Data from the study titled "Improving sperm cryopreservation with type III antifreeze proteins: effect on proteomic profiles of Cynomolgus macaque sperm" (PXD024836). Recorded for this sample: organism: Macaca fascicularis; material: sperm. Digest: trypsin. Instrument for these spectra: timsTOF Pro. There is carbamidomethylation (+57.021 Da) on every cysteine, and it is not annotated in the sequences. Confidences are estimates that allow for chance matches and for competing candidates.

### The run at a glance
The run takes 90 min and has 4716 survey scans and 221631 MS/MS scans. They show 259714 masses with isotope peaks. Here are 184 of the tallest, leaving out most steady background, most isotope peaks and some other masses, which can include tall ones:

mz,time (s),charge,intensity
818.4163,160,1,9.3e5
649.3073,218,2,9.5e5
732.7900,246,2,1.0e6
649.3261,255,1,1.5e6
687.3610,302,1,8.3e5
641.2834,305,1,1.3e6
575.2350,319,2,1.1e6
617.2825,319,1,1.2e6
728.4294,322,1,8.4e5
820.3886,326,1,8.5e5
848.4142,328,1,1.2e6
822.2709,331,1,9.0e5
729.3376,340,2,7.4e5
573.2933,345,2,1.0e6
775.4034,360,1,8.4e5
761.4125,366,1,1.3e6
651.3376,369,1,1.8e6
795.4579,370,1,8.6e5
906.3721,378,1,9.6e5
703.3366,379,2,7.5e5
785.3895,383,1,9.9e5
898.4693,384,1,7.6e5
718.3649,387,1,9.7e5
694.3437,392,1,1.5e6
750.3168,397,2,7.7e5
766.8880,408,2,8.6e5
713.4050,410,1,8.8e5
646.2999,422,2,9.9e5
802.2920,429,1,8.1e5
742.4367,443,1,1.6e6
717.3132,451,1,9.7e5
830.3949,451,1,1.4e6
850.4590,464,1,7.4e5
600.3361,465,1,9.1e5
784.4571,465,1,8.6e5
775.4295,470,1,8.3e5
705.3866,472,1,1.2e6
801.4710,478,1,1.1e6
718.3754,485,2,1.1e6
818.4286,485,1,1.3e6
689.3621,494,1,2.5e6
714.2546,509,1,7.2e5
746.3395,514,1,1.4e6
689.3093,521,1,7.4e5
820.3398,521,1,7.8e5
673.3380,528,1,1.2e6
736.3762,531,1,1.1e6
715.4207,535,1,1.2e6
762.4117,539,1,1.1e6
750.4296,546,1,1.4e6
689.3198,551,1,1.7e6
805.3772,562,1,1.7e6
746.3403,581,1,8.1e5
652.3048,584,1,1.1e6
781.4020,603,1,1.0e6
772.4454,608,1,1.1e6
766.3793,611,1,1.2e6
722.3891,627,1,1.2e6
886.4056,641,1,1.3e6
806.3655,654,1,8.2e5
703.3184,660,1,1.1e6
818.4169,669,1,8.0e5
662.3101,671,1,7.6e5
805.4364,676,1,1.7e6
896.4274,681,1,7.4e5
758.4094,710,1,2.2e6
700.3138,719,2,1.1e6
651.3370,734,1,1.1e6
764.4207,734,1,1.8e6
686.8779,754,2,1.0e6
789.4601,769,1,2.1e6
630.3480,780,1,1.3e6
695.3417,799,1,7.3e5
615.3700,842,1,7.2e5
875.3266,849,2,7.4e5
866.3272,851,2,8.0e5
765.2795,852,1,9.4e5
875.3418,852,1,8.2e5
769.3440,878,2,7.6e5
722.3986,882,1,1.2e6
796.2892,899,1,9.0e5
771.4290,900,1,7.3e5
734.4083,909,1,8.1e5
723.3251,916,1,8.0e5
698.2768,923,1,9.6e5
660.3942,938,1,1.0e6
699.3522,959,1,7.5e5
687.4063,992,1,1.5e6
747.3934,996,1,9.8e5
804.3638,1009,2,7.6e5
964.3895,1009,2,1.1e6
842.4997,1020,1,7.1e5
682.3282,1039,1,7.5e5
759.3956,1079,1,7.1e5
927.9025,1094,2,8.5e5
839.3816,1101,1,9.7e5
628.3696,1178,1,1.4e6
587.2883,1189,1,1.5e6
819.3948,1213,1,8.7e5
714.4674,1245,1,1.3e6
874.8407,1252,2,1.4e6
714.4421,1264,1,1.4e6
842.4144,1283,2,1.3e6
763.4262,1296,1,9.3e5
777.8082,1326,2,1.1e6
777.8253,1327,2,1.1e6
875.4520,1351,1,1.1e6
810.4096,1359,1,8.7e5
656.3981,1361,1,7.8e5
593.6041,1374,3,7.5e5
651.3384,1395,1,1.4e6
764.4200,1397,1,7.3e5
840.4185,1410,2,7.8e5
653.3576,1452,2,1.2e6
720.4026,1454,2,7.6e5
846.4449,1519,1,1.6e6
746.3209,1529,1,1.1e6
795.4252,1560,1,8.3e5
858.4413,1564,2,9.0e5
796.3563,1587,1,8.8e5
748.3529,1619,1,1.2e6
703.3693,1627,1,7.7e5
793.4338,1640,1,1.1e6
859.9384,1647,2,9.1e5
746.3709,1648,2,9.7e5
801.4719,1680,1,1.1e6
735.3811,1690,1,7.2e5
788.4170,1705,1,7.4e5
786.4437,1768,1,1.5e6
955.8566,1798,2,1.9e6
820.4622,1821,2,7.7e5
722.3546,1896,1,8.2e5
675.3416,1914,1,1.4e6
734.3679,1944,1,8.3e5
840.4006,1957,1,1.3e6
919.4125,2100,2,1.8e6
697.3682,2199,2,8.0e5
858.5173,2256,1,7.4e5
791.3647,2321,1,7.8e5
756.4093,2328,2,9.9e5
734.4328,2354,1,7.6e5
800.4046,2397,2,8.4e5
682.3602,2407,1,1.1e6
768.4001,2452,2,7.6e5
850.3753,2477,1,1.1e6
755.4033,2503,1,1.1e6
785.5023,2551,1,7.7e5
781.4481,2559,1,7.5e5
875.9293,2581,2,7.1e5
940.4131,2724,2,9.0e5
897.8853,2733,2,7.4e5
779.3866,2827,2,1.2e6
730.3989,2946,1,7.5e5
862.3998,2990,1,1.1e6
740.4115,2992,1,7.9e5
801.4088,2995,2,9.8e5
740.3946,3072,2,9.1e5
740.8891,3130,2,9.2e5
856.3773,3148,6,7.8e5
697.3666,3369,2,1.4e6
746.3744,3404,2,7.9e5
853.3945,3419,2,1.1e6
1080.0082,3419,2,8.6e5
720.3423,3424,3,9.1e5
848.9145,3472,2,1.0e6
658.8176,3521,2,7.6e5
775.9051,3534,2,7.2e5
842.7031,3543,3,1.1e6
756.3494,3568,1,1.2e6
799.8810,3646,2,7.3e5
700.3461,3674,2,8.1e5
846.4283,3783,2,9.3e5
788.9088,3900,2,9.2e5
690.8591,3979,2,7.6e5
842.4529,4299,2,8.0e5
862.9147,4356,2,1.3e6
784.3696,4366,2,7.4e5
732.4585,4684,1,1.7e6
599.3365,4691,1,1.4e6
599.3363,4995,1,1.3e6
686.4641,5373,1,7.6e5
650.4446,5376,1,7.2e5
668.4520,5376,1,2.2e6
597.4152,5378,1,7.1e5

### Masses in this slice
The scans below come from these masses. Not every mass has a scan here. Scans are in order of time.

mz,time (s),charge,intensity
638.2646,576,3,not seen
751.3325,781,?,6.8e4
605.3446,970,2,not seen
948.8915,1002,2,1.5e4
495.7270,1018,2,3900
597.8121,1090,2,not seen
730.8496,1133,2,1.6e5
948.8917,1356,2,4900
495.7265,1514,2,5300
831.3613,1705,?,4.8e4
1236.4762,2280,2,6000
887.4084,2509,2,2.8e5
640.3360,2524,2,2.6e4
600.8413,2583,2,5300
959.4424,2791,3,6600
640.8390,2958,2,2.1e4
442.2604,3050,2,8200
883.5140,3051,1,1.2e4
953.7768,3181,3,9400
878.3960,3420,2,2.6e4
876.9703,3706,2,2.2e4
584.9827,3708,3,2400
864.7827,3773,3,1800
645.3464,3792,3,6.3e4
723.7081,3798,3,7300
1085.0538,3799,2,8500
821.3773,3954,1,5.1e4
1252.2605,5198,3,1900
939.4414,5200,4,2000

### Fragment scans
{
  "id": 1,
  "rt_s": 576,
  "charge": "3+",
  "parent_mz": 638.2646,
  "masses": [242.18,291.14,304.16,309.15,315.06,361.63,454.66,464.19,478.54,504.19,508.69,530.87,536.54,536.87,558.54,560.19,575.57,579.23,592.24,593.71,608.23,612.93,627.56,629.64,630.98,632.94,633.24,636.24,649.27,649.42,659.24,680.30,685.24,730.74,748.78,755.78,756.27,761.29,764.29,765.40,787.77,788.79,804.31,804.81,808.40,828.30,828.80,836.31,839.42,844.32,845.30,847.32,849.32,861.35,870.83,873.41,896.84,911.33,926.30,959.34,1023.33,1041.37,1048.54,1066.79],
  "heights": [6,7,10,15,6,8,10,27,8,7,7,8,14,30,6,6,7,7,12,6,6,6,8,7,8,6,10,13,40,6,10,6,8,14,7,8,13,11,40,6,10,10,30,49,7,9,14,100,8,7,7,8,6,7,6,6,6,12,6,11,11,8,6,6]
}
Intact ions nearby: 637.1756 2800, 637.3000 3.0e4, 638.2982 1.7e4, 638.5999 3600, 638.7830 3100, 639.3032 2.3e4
Putative peptide: LKPPNYCEM[Oxidation]DGQCER (prob. 99%)
Matched peaks:
mz,ion
304.16,y2
309.15,int(PPN)
464.19,y3
649.27,y5
730.74,y11-NH3^2+
764.29,y6
787.77,y12^2+
804.31,y13-CH4SO^2+
804.81,y13-CH4SO^2+ M+1
836.31,y13^2+
873.41,b7
911.33,y7
1023.33,y8-NH3

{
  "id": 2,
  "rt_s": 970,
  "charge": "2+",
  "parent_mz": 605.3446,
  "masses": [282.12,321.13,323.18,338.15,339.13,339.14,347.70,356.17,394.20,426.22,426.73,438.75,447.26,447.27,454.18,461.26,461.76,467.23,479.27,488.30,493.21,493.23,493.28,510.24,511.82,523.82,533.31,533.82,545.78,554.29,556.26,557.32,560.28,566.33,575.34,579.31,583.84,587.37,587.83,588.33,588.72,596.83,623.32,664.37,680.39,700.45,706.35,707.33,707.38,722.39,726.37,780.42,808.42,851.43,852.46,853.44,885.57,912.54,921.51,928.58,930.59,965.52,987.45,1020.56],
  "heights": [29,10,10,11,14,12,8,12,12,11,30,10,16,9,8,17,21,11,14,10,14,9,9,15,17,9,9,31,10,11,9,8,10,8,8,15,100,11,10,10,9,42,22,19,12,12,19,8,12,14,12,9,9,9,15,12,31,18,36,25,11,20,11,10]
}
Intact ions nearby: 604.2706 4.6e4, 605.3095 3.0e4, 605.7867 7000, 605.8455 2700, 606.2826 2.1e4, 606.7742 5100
Putative peptide: GSHGK[Carbamyl]IVELVK (prob. 90%)
Matched peaks:
mz,ion
282.12,b3
321.13,b4-H2O
339.14,b4
426.22,b8^2+
479.27,int(HGK[Carbamyl]I)
488.30,y4
493.21,b5-NH3
510.24,b5
533.31,y9^2+
587.37,y5
596.83,precursor-NH3^2+
623.32,b6
700.45,y6
722.39,b7
851.43,b8
928.58,y8

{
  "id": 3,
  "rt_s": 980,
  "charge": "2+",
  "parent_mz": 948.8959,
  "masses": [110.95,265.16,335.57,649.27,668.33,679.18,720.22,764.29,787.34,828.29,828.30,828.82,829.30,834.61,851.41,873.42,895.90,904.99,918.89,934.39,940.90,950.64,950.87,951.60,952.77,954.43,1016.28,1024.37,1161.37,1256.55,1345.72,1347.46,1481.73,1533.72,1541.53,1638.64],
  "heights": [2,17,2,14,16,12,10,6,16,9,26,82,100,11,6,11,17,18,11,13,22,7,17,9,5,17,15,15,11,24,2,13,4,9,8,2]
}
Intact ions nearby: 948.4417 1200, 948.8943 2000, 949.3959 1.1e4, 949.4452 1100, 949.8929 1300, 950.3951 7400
Against scan 1, this peptide measures about 15.99 Da lighter. Recurring here: scan 1's b7, y5 and y6. Moved by the same mass, divided by the ion's charge: scan 1's y13^2+ to 828.30.
Putative peptide: LKPPNYCEMDGQCER (prob. 90%)
Matched peaks:
mz,ion
649.27,y5
764.29,y6
828.30,y13^2+
873.42,b7
1024.37,y8
1347.46,y10
1541.53,y12-NH3

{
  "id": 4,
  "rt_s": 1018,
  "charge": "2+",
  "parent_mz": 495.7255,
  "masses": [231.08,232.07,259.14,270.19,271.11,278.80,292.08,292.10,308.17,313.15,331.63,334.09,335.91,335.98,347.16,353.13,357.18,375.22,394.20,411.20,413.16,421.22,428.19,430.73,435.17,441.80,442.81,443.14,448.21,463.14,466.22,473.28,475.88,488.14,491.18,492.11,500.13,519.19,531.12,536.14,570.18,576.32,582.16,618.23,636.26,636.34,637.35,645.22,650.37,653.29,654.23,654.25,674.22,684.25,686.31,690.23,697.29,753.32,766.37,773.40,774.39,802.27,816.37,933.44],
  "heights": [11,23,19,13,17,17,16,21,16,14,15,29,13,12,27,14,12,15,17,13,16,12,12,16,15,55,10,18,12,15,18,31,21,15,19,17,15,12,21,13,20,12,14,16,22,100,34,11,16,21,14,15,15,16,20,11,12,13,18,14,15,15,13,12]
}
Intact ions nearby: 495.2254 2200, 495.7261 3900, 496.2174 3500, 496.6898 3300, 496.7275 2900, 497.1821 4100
Putative peptide: GCHYVGAAR (prob. 70%); else another sequence or form (prob. 30%)
Matched peaks:
mz,ion
473.28,y5
636.34,y6
773.40,y7
933.44,y8

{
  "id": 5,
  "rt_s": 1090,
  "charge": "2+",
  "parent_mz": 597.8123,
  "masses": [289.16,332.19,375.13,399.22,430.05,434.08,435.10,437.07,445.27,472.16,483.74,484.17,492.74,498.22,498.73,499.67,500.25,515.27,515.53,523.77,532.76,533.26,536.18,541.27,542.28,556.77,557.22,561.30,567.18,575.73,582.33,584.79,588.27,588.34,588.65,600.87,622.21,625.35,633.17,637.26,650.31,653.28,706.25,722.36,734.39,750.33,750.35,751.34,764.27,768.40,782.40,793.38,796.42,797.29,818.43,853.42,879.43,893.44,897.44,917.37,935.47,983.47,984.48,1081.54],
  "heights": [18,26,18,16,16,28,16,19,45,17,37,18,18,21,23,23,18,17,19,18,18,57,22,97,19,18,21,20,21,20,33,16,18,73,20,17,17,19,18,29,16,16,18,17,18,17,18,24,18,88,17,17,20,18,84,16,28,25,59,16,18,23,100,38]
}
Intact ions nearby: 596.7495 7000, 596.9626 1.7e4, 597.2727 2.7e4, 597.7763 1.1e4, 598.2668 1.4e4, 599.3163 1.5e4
Putative peptide: LPSEWHIANK (prob. 99%)
Matched peaks:
mz,ion
332.19,y3
445.27,y4
483.74,y8-H2O^2+
532.76,y9-NH3^2+
541.27,y9^2+
582.33,y5
637.26,int(PSEWH)
722.36,a6
750.35,b6
768.40,y6
879.43,y7-H2O
897.44,y7
984.48,y8
1081.54,y9

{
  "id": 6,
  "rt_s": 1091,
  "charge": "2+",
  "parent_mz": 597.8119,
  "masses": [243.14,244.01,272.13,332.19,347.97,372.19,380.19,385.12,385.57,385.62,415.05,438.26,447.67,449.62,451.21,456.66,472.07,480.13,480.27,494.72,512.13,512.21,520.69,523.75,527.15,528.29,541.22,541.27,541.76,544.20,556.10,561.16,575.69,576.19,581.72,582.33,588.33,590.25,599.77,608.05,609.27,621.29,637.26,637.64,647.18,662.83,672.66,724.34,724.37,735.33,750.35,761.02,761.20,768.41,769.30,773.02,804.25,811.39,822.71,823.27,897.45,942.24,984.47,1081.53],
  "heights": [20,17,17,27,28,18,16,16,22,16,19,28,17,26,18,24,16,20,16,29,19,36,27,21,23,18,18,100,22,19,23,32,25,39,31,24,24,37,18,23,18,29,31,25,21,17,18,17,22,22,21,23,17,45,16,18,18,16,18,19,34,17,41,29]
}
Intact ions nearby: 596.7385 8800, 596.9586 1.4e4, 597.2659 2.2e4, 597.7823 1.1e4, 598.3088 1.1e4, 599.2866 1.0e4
The same precursor as scan 5 and at about the same time. Shared peaks include that scan's b6, y3, y5, y6, y7, y8, y9 and y9^2+.
Putative peptide: LPSEWHIANK (prob. 99%)
Matched peaks:
mz,ion
332.19,y3
541.27,y9^2+
582.33,y5
637.26,int(PSEWH)
750.35,b6
768.41,y6
897.45,y7
984.47,y8
1081.53,y9

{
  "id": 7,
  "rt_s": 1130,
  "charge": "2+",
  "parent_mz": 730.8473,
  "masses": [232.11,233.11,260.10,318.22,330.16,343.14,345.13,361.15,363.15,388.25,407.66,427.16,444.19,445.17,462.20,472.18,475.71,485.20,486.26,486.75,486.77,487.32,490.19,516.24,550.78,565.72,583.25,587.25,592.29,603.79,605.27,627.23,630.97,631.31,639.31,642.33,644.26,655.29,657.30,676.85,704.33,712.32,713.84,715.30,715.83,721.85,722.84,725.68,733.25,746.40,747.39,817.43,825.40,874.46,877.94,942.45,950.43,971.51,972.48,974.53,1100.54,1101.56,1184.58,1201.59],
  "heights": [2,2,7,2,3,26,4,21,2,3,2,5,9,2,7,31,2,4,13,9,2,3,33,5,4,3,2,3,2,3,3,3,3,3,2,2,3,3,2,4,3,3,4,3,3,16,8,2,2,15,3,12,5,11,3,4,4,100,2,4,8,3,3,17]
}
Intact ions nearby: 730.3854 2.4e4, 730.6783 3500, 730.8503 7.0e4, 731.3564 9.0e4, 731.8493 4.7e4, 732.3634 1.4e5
Putative peptide: CVTEPGAGSDVAGIK (prob. 99%)
Matched peaks:
mz,ion
232.11,a2
260.10,b2
330.16,int(VTE)
343.14,b3-H2O
361.15,b3
388.25,y4
462.20,a4
472.18,b4-H2O
485.20,int(PGAGSD)
486.26,y11^2+
487.32,y5
490.19,b4
550.78,y12^2+
587.25,b5
592.29,y13-H2O^2+
642.33,y14-NH3^2+
644.26,b6
715.30,b7
721.85,precursor-H2O^2+
746.40,y8
817.43,y9
874.46,y10
971.51,y11
1100.54,y12
1201.59,y13

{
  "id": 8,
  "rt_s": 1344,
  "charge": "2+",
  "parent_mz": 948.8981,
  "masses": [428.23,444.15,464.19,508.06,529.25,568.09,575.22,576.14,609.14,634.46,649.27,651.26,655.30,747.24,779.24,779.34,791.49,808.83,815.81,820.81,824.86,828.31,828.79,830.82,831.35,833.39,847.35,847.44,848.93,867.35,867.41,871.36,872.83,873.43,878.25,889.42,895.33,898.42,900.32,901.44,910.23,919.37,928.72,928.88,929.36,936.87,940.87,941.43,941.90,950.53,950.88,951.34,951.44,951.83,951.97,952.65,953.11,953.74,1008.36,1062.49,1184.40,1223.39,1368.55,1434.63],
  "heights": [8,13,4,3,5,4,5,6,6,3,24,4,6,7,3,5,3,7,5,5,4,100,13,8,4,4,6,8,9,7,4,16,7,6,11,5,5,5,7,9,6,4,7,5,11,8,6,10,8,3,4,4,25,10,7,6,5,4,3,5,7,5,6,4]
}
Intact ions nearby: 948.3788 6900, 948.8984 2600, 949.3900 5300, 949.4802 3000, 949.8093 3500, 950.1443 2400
Same precursor as scan 3, but 6 min later. The peaks in common include scan 3's b7, y5 and y13^2+.
Putative peptide: LKPPNYCEMDGQCER (prob. 75%); else another sequence or form (prob. 25%)
Matched peaks:
mz,ion
464.19,y3
575.22,y4-NH3
649.27,y5
828.31,y13^2+
873.43,b7
895.33,y7
1184.40,y9

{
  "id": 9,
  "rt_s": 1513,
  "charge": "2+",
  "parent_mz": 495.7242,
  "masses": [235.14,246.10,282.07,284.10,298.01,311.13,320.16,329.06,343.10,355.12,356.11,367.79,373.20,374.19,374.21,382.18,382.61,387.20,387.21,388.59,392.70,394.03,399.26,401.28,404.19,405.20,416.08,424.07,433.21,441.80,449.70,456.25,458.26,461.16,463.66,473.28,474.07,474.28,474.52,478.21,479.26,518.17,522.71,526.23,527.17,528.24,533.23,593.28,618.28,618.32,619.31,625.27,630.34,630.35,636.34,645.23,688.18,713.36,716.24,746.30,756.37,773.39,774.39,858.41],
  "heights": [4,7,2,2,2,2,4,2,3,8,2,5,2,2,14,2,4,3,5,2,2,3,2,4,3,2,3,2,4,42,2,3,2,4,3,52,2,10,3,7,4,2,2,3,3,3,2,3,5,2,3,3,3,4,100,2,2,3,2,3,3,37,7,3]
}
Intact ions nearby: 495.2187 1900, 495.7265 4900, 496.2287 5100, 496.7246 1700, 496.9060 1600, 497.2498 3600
Putative peptide: GCHYVGAAR (prob. 95%)
Matched peaks:
mz,ion
320.16,int(YVG)
355.12,b3
374.21,y4
387.21,y7^2+
456.25,y5-NH3
461.16,int(CHY)
473.28,y5
518.17,b4
619.31,y6-NH3
636.34,y6
756.37,y7-NH3
773.39,y7

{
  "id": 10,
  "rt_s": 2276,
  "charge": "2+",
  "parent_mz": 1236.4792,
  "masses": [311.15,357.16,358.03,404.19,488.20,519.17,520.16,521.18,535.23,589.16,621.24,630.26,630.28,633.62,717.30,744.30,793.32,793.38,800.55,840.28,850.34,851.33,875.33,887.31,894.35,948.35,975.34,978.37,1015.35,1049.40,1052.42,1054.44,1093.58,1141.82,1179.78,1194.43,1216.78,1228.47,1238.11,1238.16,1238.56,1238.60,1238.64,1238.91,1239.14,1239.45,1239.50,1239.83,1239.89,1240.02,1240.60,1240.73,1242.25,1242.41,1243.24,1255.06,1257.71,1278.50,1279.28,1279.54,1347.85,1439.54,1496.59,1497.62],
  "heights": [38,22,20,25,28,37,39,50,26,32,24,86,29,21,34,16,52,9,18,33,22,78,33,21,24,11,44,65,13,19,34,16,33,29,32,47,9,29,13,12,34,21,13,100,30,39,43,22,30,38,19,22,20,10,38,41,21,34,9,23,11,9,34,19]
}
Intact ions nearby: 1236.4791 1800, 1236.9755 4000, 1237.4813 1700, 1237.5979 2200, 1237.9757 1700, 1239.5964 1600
Putative peptide: CPVCLSMEGCPEGTTEEMCPK (prob. 90%)
Matched peaks:
mz,ion
357.16,b3
404.19,y3
535.23,y4
630.28,b5
717.30,b6
793.32,y6
894.35,y7
978.37,y8-NH3
1049.40,y18-H2O^2+
1052.42,y9
1194.43,b10
1278.50,y11

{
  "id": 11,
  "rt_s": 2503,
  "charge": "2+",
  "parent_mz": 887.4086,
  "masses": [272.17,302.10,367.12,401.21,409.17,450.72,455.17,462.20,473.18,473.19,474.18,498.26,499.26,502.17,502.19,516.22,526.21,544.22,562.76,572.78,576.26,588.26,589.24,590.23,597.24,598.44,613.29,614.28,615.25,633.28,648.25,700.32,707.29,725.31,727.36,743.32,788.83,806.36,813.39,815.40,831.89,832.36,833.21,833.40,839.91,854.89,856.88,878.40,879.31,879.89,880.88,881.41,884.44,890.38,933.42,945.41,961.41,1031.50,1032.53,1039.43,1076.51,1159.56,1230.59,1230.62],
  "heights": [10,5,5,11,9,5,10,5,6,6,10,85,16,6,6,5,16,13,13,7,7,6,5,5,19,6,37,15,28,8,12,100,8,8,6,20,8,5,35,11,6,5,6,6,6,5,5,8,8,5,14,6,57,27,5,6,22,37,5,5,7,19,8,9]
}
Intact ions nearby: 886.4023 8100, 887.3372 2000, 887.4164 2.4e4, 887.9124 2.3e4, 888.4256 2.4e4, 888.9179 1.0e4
Putative peptide: EIDDAAQFAISDPEPR (prob. 99%)
Matched peaks:
mz,ion
272.17,y2
302.10,int(DDA)
401.21,y3
455.17,b4-H2O
473.19,b4
498.26,y4
516.22,a5
526.21,b5-H2O
544.22,b5
597.24,b6-H2O
613.29,y5
615.25,b6
700.32,y6
725.31,b7-H2O
743.32,b7
813.39,y7
878.40,precursor-H2O^2+
884.44,y8
890.38,b8
933.42,a9
961.41,b9
1031.50,y9
1159.56,y10
1230.59,y11

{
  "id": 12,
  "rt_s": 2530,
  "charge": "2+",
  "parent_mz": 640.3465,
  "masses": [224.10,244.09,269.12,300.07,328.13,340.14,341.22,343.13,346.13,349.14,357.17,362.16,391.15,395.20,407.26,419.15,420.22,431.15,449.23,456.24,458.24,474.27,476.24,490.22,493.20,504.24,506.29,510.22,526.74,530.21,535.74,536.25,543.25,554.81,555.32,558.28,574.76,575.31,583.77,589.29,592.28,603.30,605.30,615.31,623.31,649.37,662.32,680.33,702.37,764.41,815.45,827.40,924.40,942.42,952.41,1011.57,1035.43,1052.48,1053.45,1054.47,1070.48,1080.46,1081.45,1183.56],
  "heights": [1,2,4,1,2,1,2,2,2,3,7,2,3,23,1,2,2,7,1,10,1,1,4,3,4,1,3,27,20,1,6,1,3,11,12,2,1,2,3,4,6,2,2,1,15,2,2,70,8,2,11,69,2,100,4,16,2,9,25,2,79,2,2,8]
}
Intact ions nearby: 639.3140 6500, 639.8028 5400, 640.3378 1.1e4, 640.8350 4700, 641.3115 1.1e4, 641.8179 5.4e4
Putative peptide: NGPPVLLEDGLR (prob. 90%)
Matched peaks:
mz,ion
269.12,b3
349.14,b4-NH3
506.29,y9^2+
554.81,y10^2+
555.32,y10^2+ M+1
589.29,y5
702.37,y6
815.45,y7
1011.57,y9

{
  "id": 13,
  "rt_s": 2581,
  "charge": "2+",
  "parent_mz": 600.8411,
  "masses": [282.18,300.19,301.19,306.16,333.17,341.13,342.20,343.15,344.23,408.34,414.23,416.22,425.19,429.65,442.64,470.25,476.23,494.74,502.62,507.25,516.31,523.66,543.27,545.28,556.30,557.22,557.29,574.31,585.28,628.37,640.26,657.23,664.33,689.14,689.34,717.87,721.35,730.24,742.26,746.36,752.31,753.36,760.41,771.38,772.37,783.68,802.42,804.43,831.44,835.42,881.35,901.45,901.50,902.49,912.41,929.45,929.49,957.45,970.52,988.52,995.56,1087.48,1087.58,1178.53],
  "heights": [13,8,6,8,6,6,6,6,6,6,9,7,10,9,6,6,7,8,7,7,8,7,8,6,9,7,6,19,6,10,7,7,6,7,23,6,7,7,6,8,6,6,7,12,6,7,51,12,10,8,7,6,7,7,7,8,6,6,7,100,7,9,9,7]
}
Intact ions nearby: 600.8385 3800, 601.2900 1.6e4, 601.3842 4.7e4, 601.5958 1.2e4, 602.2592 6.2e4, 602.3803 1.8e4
Putative peptide: LVSVIDQIDKA (prob. 99%)
Matched peaks:
mz,ion
282.18,b3-H2O
300.19,b3
333.17,y3
556.30,y5-H2O
557.29,y5-NH3
574.31,y5
689.34,y6
802.42,y7
901.50,y8
970.52,y9-H2O
988.52,y9
1087.58,y10

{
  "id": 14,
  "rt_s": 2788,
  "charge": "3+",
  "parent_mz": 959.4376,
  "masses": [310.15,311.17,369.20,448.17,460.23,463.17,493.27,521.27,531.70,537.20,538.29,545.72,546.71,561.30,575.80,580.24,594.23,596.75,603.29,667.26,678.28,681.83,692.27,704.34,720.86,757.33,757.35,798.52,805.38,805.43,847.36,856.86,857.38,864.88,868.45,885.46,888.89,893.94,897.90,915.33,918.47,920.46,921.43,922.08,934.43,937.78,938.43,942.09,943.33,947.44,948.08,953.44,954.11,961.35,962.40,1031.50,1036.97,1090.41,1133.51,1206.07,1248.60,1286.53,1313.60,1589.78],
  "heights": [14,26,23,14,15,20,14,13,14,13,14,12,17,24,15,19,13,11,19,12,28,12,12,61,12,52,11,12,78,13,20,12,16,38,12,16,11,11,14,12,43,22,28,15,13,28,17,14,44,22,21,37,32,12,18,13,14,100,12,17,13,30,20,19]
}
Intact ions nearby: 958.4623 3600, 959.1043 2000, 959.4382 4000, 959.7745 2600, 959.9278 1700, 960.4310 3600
Putative peptide: [Carbamyl]-AHSQNSM[Oxidation]EFPVNINTTQITTAYGHR (prob. 35%); else another sequence or form (prob. 65%)
Matched peaks:
mz,ion
311.17,int(PVN)
369.20,y3
537.20,b9-H2O^2+
538.29,int(PVNIN)
603.29,y5
681.83,y12^2+
704.34,y6
805.38,y7
856.86,b15-NH3^2+
918.47,y8
921.43,y24^3+
953.44,precursor-H2O^3+
1031.50,y18^2+
1248.60,y11
1589.78,y14

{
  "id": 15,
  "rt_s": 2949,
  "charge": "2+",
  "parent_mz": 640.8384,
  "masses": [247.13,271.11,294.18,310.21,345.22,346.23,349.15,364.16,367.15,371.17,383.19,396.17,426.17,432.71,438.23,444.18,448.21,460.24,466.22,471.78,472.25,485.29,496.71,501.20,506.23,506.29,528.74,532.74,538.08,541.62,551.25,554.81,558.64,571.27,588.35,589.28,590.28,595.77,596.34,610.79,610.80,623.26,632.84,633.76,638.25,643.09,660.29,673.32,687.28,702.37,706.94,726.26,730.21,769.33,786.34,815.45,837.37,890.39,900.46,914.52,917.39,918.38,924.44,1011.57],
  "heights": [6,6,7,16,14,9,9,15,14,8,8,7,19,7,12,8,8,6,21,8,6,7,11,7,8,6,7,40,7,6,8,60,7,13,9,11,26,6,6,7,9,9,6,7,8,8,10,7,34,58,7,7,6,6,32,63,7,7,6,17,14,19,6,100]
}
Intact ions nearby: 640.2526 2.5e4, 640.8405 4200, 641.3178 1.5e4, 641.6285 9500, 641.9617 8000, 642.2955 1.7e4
Against scan 12, the neutral mass is about 0.98 Da heavier. Shared peaks include scan 12's y5, y6, y7, y9, y9^2+ and y10^2+.
Putative peptide: N[Deamidated]GPPVLLEDGLR (prob. 98%)
Matched peaks:
mz,ion
294.18,int(PPV)
310.21,int(PVL)
345.22,y3
349.15,b4-H2O
367.15,b4
438.23,a5
448.21,b5-H2O
460.24,y4
466.22,b5
506.29,y9^2+
554.81,y10^2+
571.27,y5-H2O
589.28,y5
702.37,y6
815.45,y7
914.52,y8
1011.57,y9

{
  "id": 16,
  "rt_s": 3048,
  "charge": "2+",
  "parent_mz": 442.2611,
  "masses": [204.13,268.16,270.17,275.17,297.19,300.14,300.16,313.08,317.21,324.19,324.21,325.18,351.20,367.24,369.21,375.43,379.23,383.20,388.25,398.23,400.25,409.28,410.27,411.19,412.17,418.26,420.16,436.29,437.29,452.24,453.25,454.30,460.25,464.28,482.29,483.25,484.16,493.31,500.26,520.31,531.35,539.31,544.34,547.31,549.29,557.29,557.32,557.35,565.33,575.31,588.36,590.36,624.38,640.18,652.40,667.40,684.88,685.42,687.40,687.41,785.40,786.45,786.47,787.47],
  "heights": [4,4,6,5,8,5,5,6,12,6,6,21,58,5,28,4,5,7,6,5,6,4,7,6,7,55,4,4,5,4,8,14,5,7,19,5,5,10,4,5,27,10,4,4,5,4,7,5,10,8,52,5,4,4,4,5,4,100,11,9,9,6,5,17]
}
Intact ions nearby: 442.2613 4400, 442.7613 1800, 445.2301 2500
Putative peptide: PTPGLTLGK (prob. 99%)
Matched peaks:
mz,ion
204.13,y2
268.16,a3
317.21,y3
369.21,int(TPGL)
400.25,y4-H2O
418.26,y4
482.29,int(PGLTL)
531.35,y5
588.36,y6
667.40,y7-H2O
685.42,y7
786.47,y8

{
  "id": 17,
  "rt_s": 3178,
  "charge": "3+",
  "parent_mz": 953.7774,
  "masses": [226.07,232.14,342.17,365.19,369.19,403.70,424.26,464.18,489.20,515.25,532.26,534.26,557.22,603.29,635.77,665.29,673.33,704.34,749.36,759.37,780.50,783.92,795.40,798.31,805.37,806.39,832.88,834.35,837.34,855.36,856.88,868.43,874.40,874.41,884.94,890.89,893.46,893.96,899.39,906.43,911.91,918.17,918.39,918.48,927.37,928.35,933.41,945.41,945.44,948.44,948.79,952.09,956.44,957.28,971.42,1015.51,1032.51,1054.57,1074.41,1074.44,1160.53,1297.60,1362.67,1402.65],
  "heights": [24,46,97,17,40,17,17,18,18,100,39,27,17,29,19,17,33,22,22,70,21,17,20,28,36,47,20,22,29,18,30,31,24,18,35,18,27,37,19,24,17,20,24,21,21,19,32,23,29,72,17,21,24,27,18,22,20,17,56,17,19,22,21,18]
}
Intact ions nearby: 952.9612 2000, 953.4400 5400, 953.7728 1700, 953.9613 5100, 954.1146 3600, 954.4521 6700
Putative peptide: [Acetyl]-AHSQNSMEFPVNINTTQITTAYGHR (prob. 90%)
Matched peaks:
mz,ion
369.19,y3
464.18,b8^2+
515.25,y9-NH3^2+
532.26,y4
603.29,y5
635.77,b11^2+
673.33,y12-NH3^2+
704.34,y6
795.40,y14^2+
798.31,b7
805.37,y7
856.88,b15^2+
884.94,y16-NH3^2+
893.46,y16^2+
893.96,y16^2+ M+1
918.48,y8
927.37,b8
971.42,b17^2+
1074.44,b9
1362.67,y12

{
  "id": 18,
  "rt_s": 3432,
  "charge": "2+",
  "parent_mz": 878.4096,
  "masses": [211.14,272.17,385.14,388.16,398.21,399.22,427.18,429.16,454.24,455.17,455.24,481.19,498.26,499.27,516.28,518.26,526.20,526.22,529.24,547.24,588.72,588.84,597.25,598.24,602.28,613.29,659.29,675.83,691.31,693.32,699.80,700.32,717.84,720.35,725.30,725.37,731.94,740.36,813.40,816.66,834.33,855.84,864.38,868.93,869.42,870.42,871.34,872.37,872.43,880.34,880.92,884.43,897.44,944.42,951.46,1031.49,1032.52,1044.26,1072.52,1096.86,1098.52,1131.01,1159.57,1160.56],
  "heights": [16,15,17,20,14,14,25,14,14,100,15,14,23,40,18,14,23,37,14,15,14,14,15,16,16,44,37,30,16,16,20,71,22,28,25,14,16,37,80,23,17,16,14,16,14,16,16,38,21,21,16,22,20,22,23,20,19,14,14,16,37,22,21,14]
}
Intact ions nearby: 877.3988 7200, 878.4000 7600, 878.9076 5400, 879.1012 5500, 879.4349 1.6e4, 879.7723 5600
Compared with scan 11, the neutral mass is about 18.00 Da lighter. Shared peaks include scan 11's y2, y4, y5, y6, y7, y8, y9 and y10. Moved by the same mass: scan 11's b5 to 526.22, b6 to 597.25, b7 to 725.30, b8 to 872.37.
Putative peptide: [Glu->pyro-Glu]-EIDDAAQFAISDPEPR (prob. 75%); else another sequence or form (prob. 25%)
Matched peaks:
mz,ion
272.17,y2
427.18,a4
429.16,int(SDPE)
455.17,b4
498.26,y4
526.22,b5
597.25,b6
613.29,y5
700.32,y6
725.30,b7
813.40,y7
872.37,b8
884.43,y8
1031.49,y9
1159.57,y10

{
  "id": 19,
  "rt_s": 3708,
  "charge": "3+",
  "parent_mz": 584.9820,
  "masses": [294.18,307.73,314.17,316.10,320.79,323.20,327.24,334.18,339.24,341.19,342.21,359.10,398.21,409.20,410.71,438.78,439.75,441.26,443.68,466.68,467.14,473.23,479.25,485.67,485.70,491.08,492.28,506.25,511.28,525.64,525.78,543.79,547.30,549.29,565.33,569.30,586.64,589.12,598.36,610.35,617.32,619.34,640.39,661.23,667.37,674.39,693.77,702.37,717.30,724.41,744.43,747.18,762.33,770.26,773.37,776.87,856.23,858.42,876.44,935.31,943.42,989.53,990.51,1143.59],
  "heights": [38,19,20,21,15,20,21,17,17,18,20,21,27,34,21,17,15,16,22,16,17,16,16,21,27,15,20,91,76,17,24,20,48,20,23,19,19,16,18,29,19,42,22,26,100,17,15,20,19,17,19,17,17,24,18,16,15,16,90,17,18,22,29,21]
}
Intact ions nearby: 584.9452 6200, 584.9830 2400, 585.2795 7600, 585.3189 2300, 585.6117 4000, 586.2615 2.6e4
Putative peptide: SPAIAAVGPIEQLPDFK (prob. 90%)
Matched peaks:
mz,ion
294.18,y2
409.20,y3
473.23,int(LPDF)
506.25,y4
511.28,b6
543.79,y9^2+
610.35,b7
619.34,y5
667.37,b8
858.42,y7-H2O
876.44,y7
989.53,y8
1143.59,y10

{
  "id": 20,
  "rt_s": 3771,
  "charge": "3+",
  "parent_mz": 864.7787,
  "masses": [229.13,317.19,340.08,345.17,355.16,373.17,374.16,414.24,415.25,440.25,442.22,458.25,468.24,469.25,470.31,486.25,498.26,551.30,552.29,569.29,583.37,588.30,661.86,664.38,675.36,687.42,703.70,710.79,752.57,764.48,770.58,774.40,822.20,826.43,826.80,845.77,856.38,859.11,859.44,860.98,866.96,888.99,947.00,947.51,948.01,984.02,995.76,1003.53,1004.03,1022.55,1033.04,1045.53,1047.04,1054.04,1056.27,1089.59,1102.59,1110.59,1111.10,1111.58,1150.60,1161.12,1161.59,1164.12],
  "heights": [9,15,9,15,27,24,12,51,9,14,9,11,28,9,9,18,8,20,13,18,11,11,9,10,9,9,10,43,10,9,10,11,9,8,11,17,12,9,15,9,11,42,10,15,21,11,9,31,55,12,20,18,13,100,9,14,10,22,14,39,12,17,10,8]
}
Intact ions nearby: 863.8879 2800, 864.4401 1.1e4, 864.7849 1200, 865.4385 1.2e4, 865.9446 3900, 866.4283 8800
Putative peptide: unknown

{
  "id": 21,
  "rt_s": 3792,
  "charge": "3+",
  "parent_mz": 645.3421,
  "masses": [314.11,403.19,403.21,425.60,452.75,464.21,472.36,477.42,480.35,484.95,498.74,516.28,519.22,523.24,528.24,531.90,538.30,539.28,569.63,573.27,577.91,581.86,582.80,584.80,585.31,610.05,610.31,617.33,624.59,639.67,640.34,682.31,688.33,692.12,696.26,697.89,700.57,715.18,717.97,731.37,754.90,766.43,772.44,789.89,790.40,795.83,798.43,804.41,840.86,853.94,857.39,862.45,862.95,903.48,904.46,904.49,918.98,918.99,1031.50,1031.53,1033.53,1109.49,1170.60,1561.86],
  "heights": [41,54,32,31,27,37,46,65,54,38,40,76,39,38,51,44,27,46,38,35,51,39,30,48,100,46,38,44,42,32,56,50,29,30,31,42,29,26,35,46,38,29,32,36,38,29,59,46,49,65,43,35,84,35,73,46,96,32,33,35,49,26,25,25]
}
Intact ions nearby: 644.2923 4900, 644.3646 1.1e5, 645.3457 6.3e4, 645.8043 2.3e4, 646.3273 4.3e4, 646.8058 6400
Putative peptide: PLQSNLLHQMGLQLWR (prob. 99%)
Matched peaks:
mz,ion
516.28,b9^2+
523.24,b5-NH3
584.80,y9^2+
585.31,y4-NH3
610.31,b11^2+
639.67,precursor-NH3^3+
697.89,y11^2+
754.90,y12^2+
766.43,b7
772.44,y6
789.89,y13-NH3^2+
798.43,y13^2+
853.94,y14-NH3^2+
862.45,y14^2+
903.48,y7
918.99,y15^2+
1031.53,y8

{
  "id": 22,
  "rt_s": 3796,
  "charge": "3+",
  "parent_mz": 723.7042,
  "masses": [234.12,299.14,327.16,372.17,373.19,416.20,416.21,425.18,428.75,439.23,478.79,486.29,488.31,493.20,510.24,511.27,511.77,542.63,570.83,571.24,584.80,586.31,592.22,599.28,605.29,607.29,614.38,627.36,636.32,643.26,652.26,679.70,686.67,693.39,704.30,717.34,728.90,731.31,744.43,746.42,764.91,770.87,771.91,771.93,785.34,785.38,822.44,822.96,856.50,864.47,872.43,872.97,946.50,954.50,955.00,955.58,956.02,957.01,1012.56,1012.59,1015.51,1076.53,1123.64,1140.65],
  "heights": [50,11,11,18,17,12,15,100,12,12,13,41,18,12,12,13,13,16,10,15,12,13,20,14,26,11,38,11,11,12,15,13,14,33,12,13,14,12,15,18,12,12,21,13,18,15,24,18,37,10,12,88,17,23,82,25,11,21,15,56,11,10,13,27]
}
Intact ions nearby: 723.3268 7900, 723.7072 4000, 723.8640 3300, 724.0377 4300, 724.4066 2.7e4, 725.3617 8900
Putative peptide: NFYTTSAMLQGVLEKPLEK (prob. 99%)
Matched peaks:
mz,ion
234.12,a2
373.19,int(MLQ)
425.18,b3
428.75,y7^2+
486.29,y4
570.83,y10^2+
614.38,y5
627.36,y11^2+
771.93,y14^2+
785.34,b7
822.44,y15^2+
856.50,y7
864.47,y16-NH3^2+
872.97,y16^2+
954.50,y17^2+
955.58,y8
1012.59,y9
1123.64,y10-NH3
1140.65,y10

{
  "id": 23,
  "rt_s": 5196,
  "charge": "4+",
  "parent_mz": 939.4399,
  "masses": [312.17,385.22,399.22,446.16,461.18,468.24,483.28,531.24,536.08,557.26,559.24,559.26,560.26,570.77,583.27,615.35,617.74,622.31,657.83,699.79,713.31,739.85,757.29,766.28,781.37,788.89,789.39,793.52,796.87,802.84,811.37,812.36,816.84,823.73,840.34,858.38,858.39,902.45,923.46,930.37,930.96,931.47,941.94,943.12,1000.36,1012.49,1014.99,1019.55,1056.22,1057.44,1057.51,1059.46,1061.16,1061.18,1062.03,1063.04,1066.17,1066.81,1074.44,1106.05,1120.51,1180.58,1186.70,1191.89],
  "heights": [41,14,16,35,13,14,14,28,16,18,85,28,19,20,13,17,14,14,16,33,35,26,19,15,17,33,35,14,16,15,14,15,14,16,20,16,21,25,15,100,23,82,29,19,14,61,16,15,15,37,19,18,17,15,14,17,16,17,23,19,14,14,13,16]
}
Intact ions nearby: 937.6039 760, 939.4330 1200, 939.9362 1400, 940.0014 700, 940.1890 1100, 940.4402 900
Putative peptide: ADVLCPGGCPLEEFSVYGNIVYASVSSICGAAVHR (prob. 90%)
Matched peaks:
mz,ion
312.17,y2
399.22,b4
559.26,b5
622.31,y12^2+
657.83,y13^2+
713.31,b7
788.89,y15^2+
789.39,y15^2+ M+1
902.45,y17^2+
930.37,b9
930.96,y18^2+
1012.49,y19^2+
1057.51,y10
1062.03,y20^2+
1066.17,y30^3+

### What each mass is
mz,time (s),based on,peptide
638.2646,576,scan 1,LKPPNYCEM[Oxidation]DGQCER
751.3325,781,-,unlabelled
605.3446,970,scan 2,GSHGK[Carbamyl]IVELVK
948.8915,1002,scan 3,LKPPNYCEMDGQCER
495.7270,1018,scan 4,GCHYVGAAR (uncertain)
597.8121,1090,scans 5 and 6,LPSEWHIANK
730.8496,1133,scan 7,CVTEPGAGSDVAGIK
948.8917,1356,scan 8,LKPPNYCEMDGQCER (uncertain)
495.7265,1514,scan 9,GCHYVGAAR
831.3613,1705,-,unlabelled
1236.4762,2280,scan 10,CPVCLSMEGCPEGTTEEMCPK
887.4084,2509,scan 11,EIDDAAQFAISDPEPR
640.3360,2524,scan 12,NGPPVLLEDGLR
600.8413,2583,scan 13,LVSVIDQIDKA
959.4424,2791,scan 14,[Carbamyl]-AHSQNSM[Oxidation]EFPVNINTTQITTAYGHR (only a guess)
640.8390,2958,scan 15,N[Deamidated]GPPVLLEDGLR
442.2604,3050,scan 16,PTPGLTLGK
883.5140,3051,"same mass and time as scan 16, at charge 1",PTPGLTLGK
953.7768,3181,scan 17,[Acetyl]-AHSQNSMEFPVNINTTQITTAYGHR
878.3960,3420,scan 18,[Glu->pyro-Glu]-EIDDAAQFAISDPEPR (uncertain)
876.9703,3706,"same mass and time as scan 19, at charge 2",SPAIAAVGPIEQLPDFK
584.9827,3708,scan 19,SPAIAAVGPIEQLPDFK
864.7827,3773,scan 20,unlabelled
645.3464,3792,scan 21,PLQSNLLHQMGLQLWR
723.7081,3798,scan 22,NFYTTSAMLQGVLEKPLEK
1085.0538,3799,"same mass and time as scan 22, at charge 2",NFYTTSAMLQGVLEKPLEK
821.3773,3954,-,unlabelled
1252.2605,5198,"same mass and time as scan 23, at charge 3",ADVLCPGGCPLEEFSVYGNIVYASVSSICGAAVHR
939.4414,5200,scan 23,ADVLCPGGCPLEEFSVYGNIVYASVSSICGAAVHR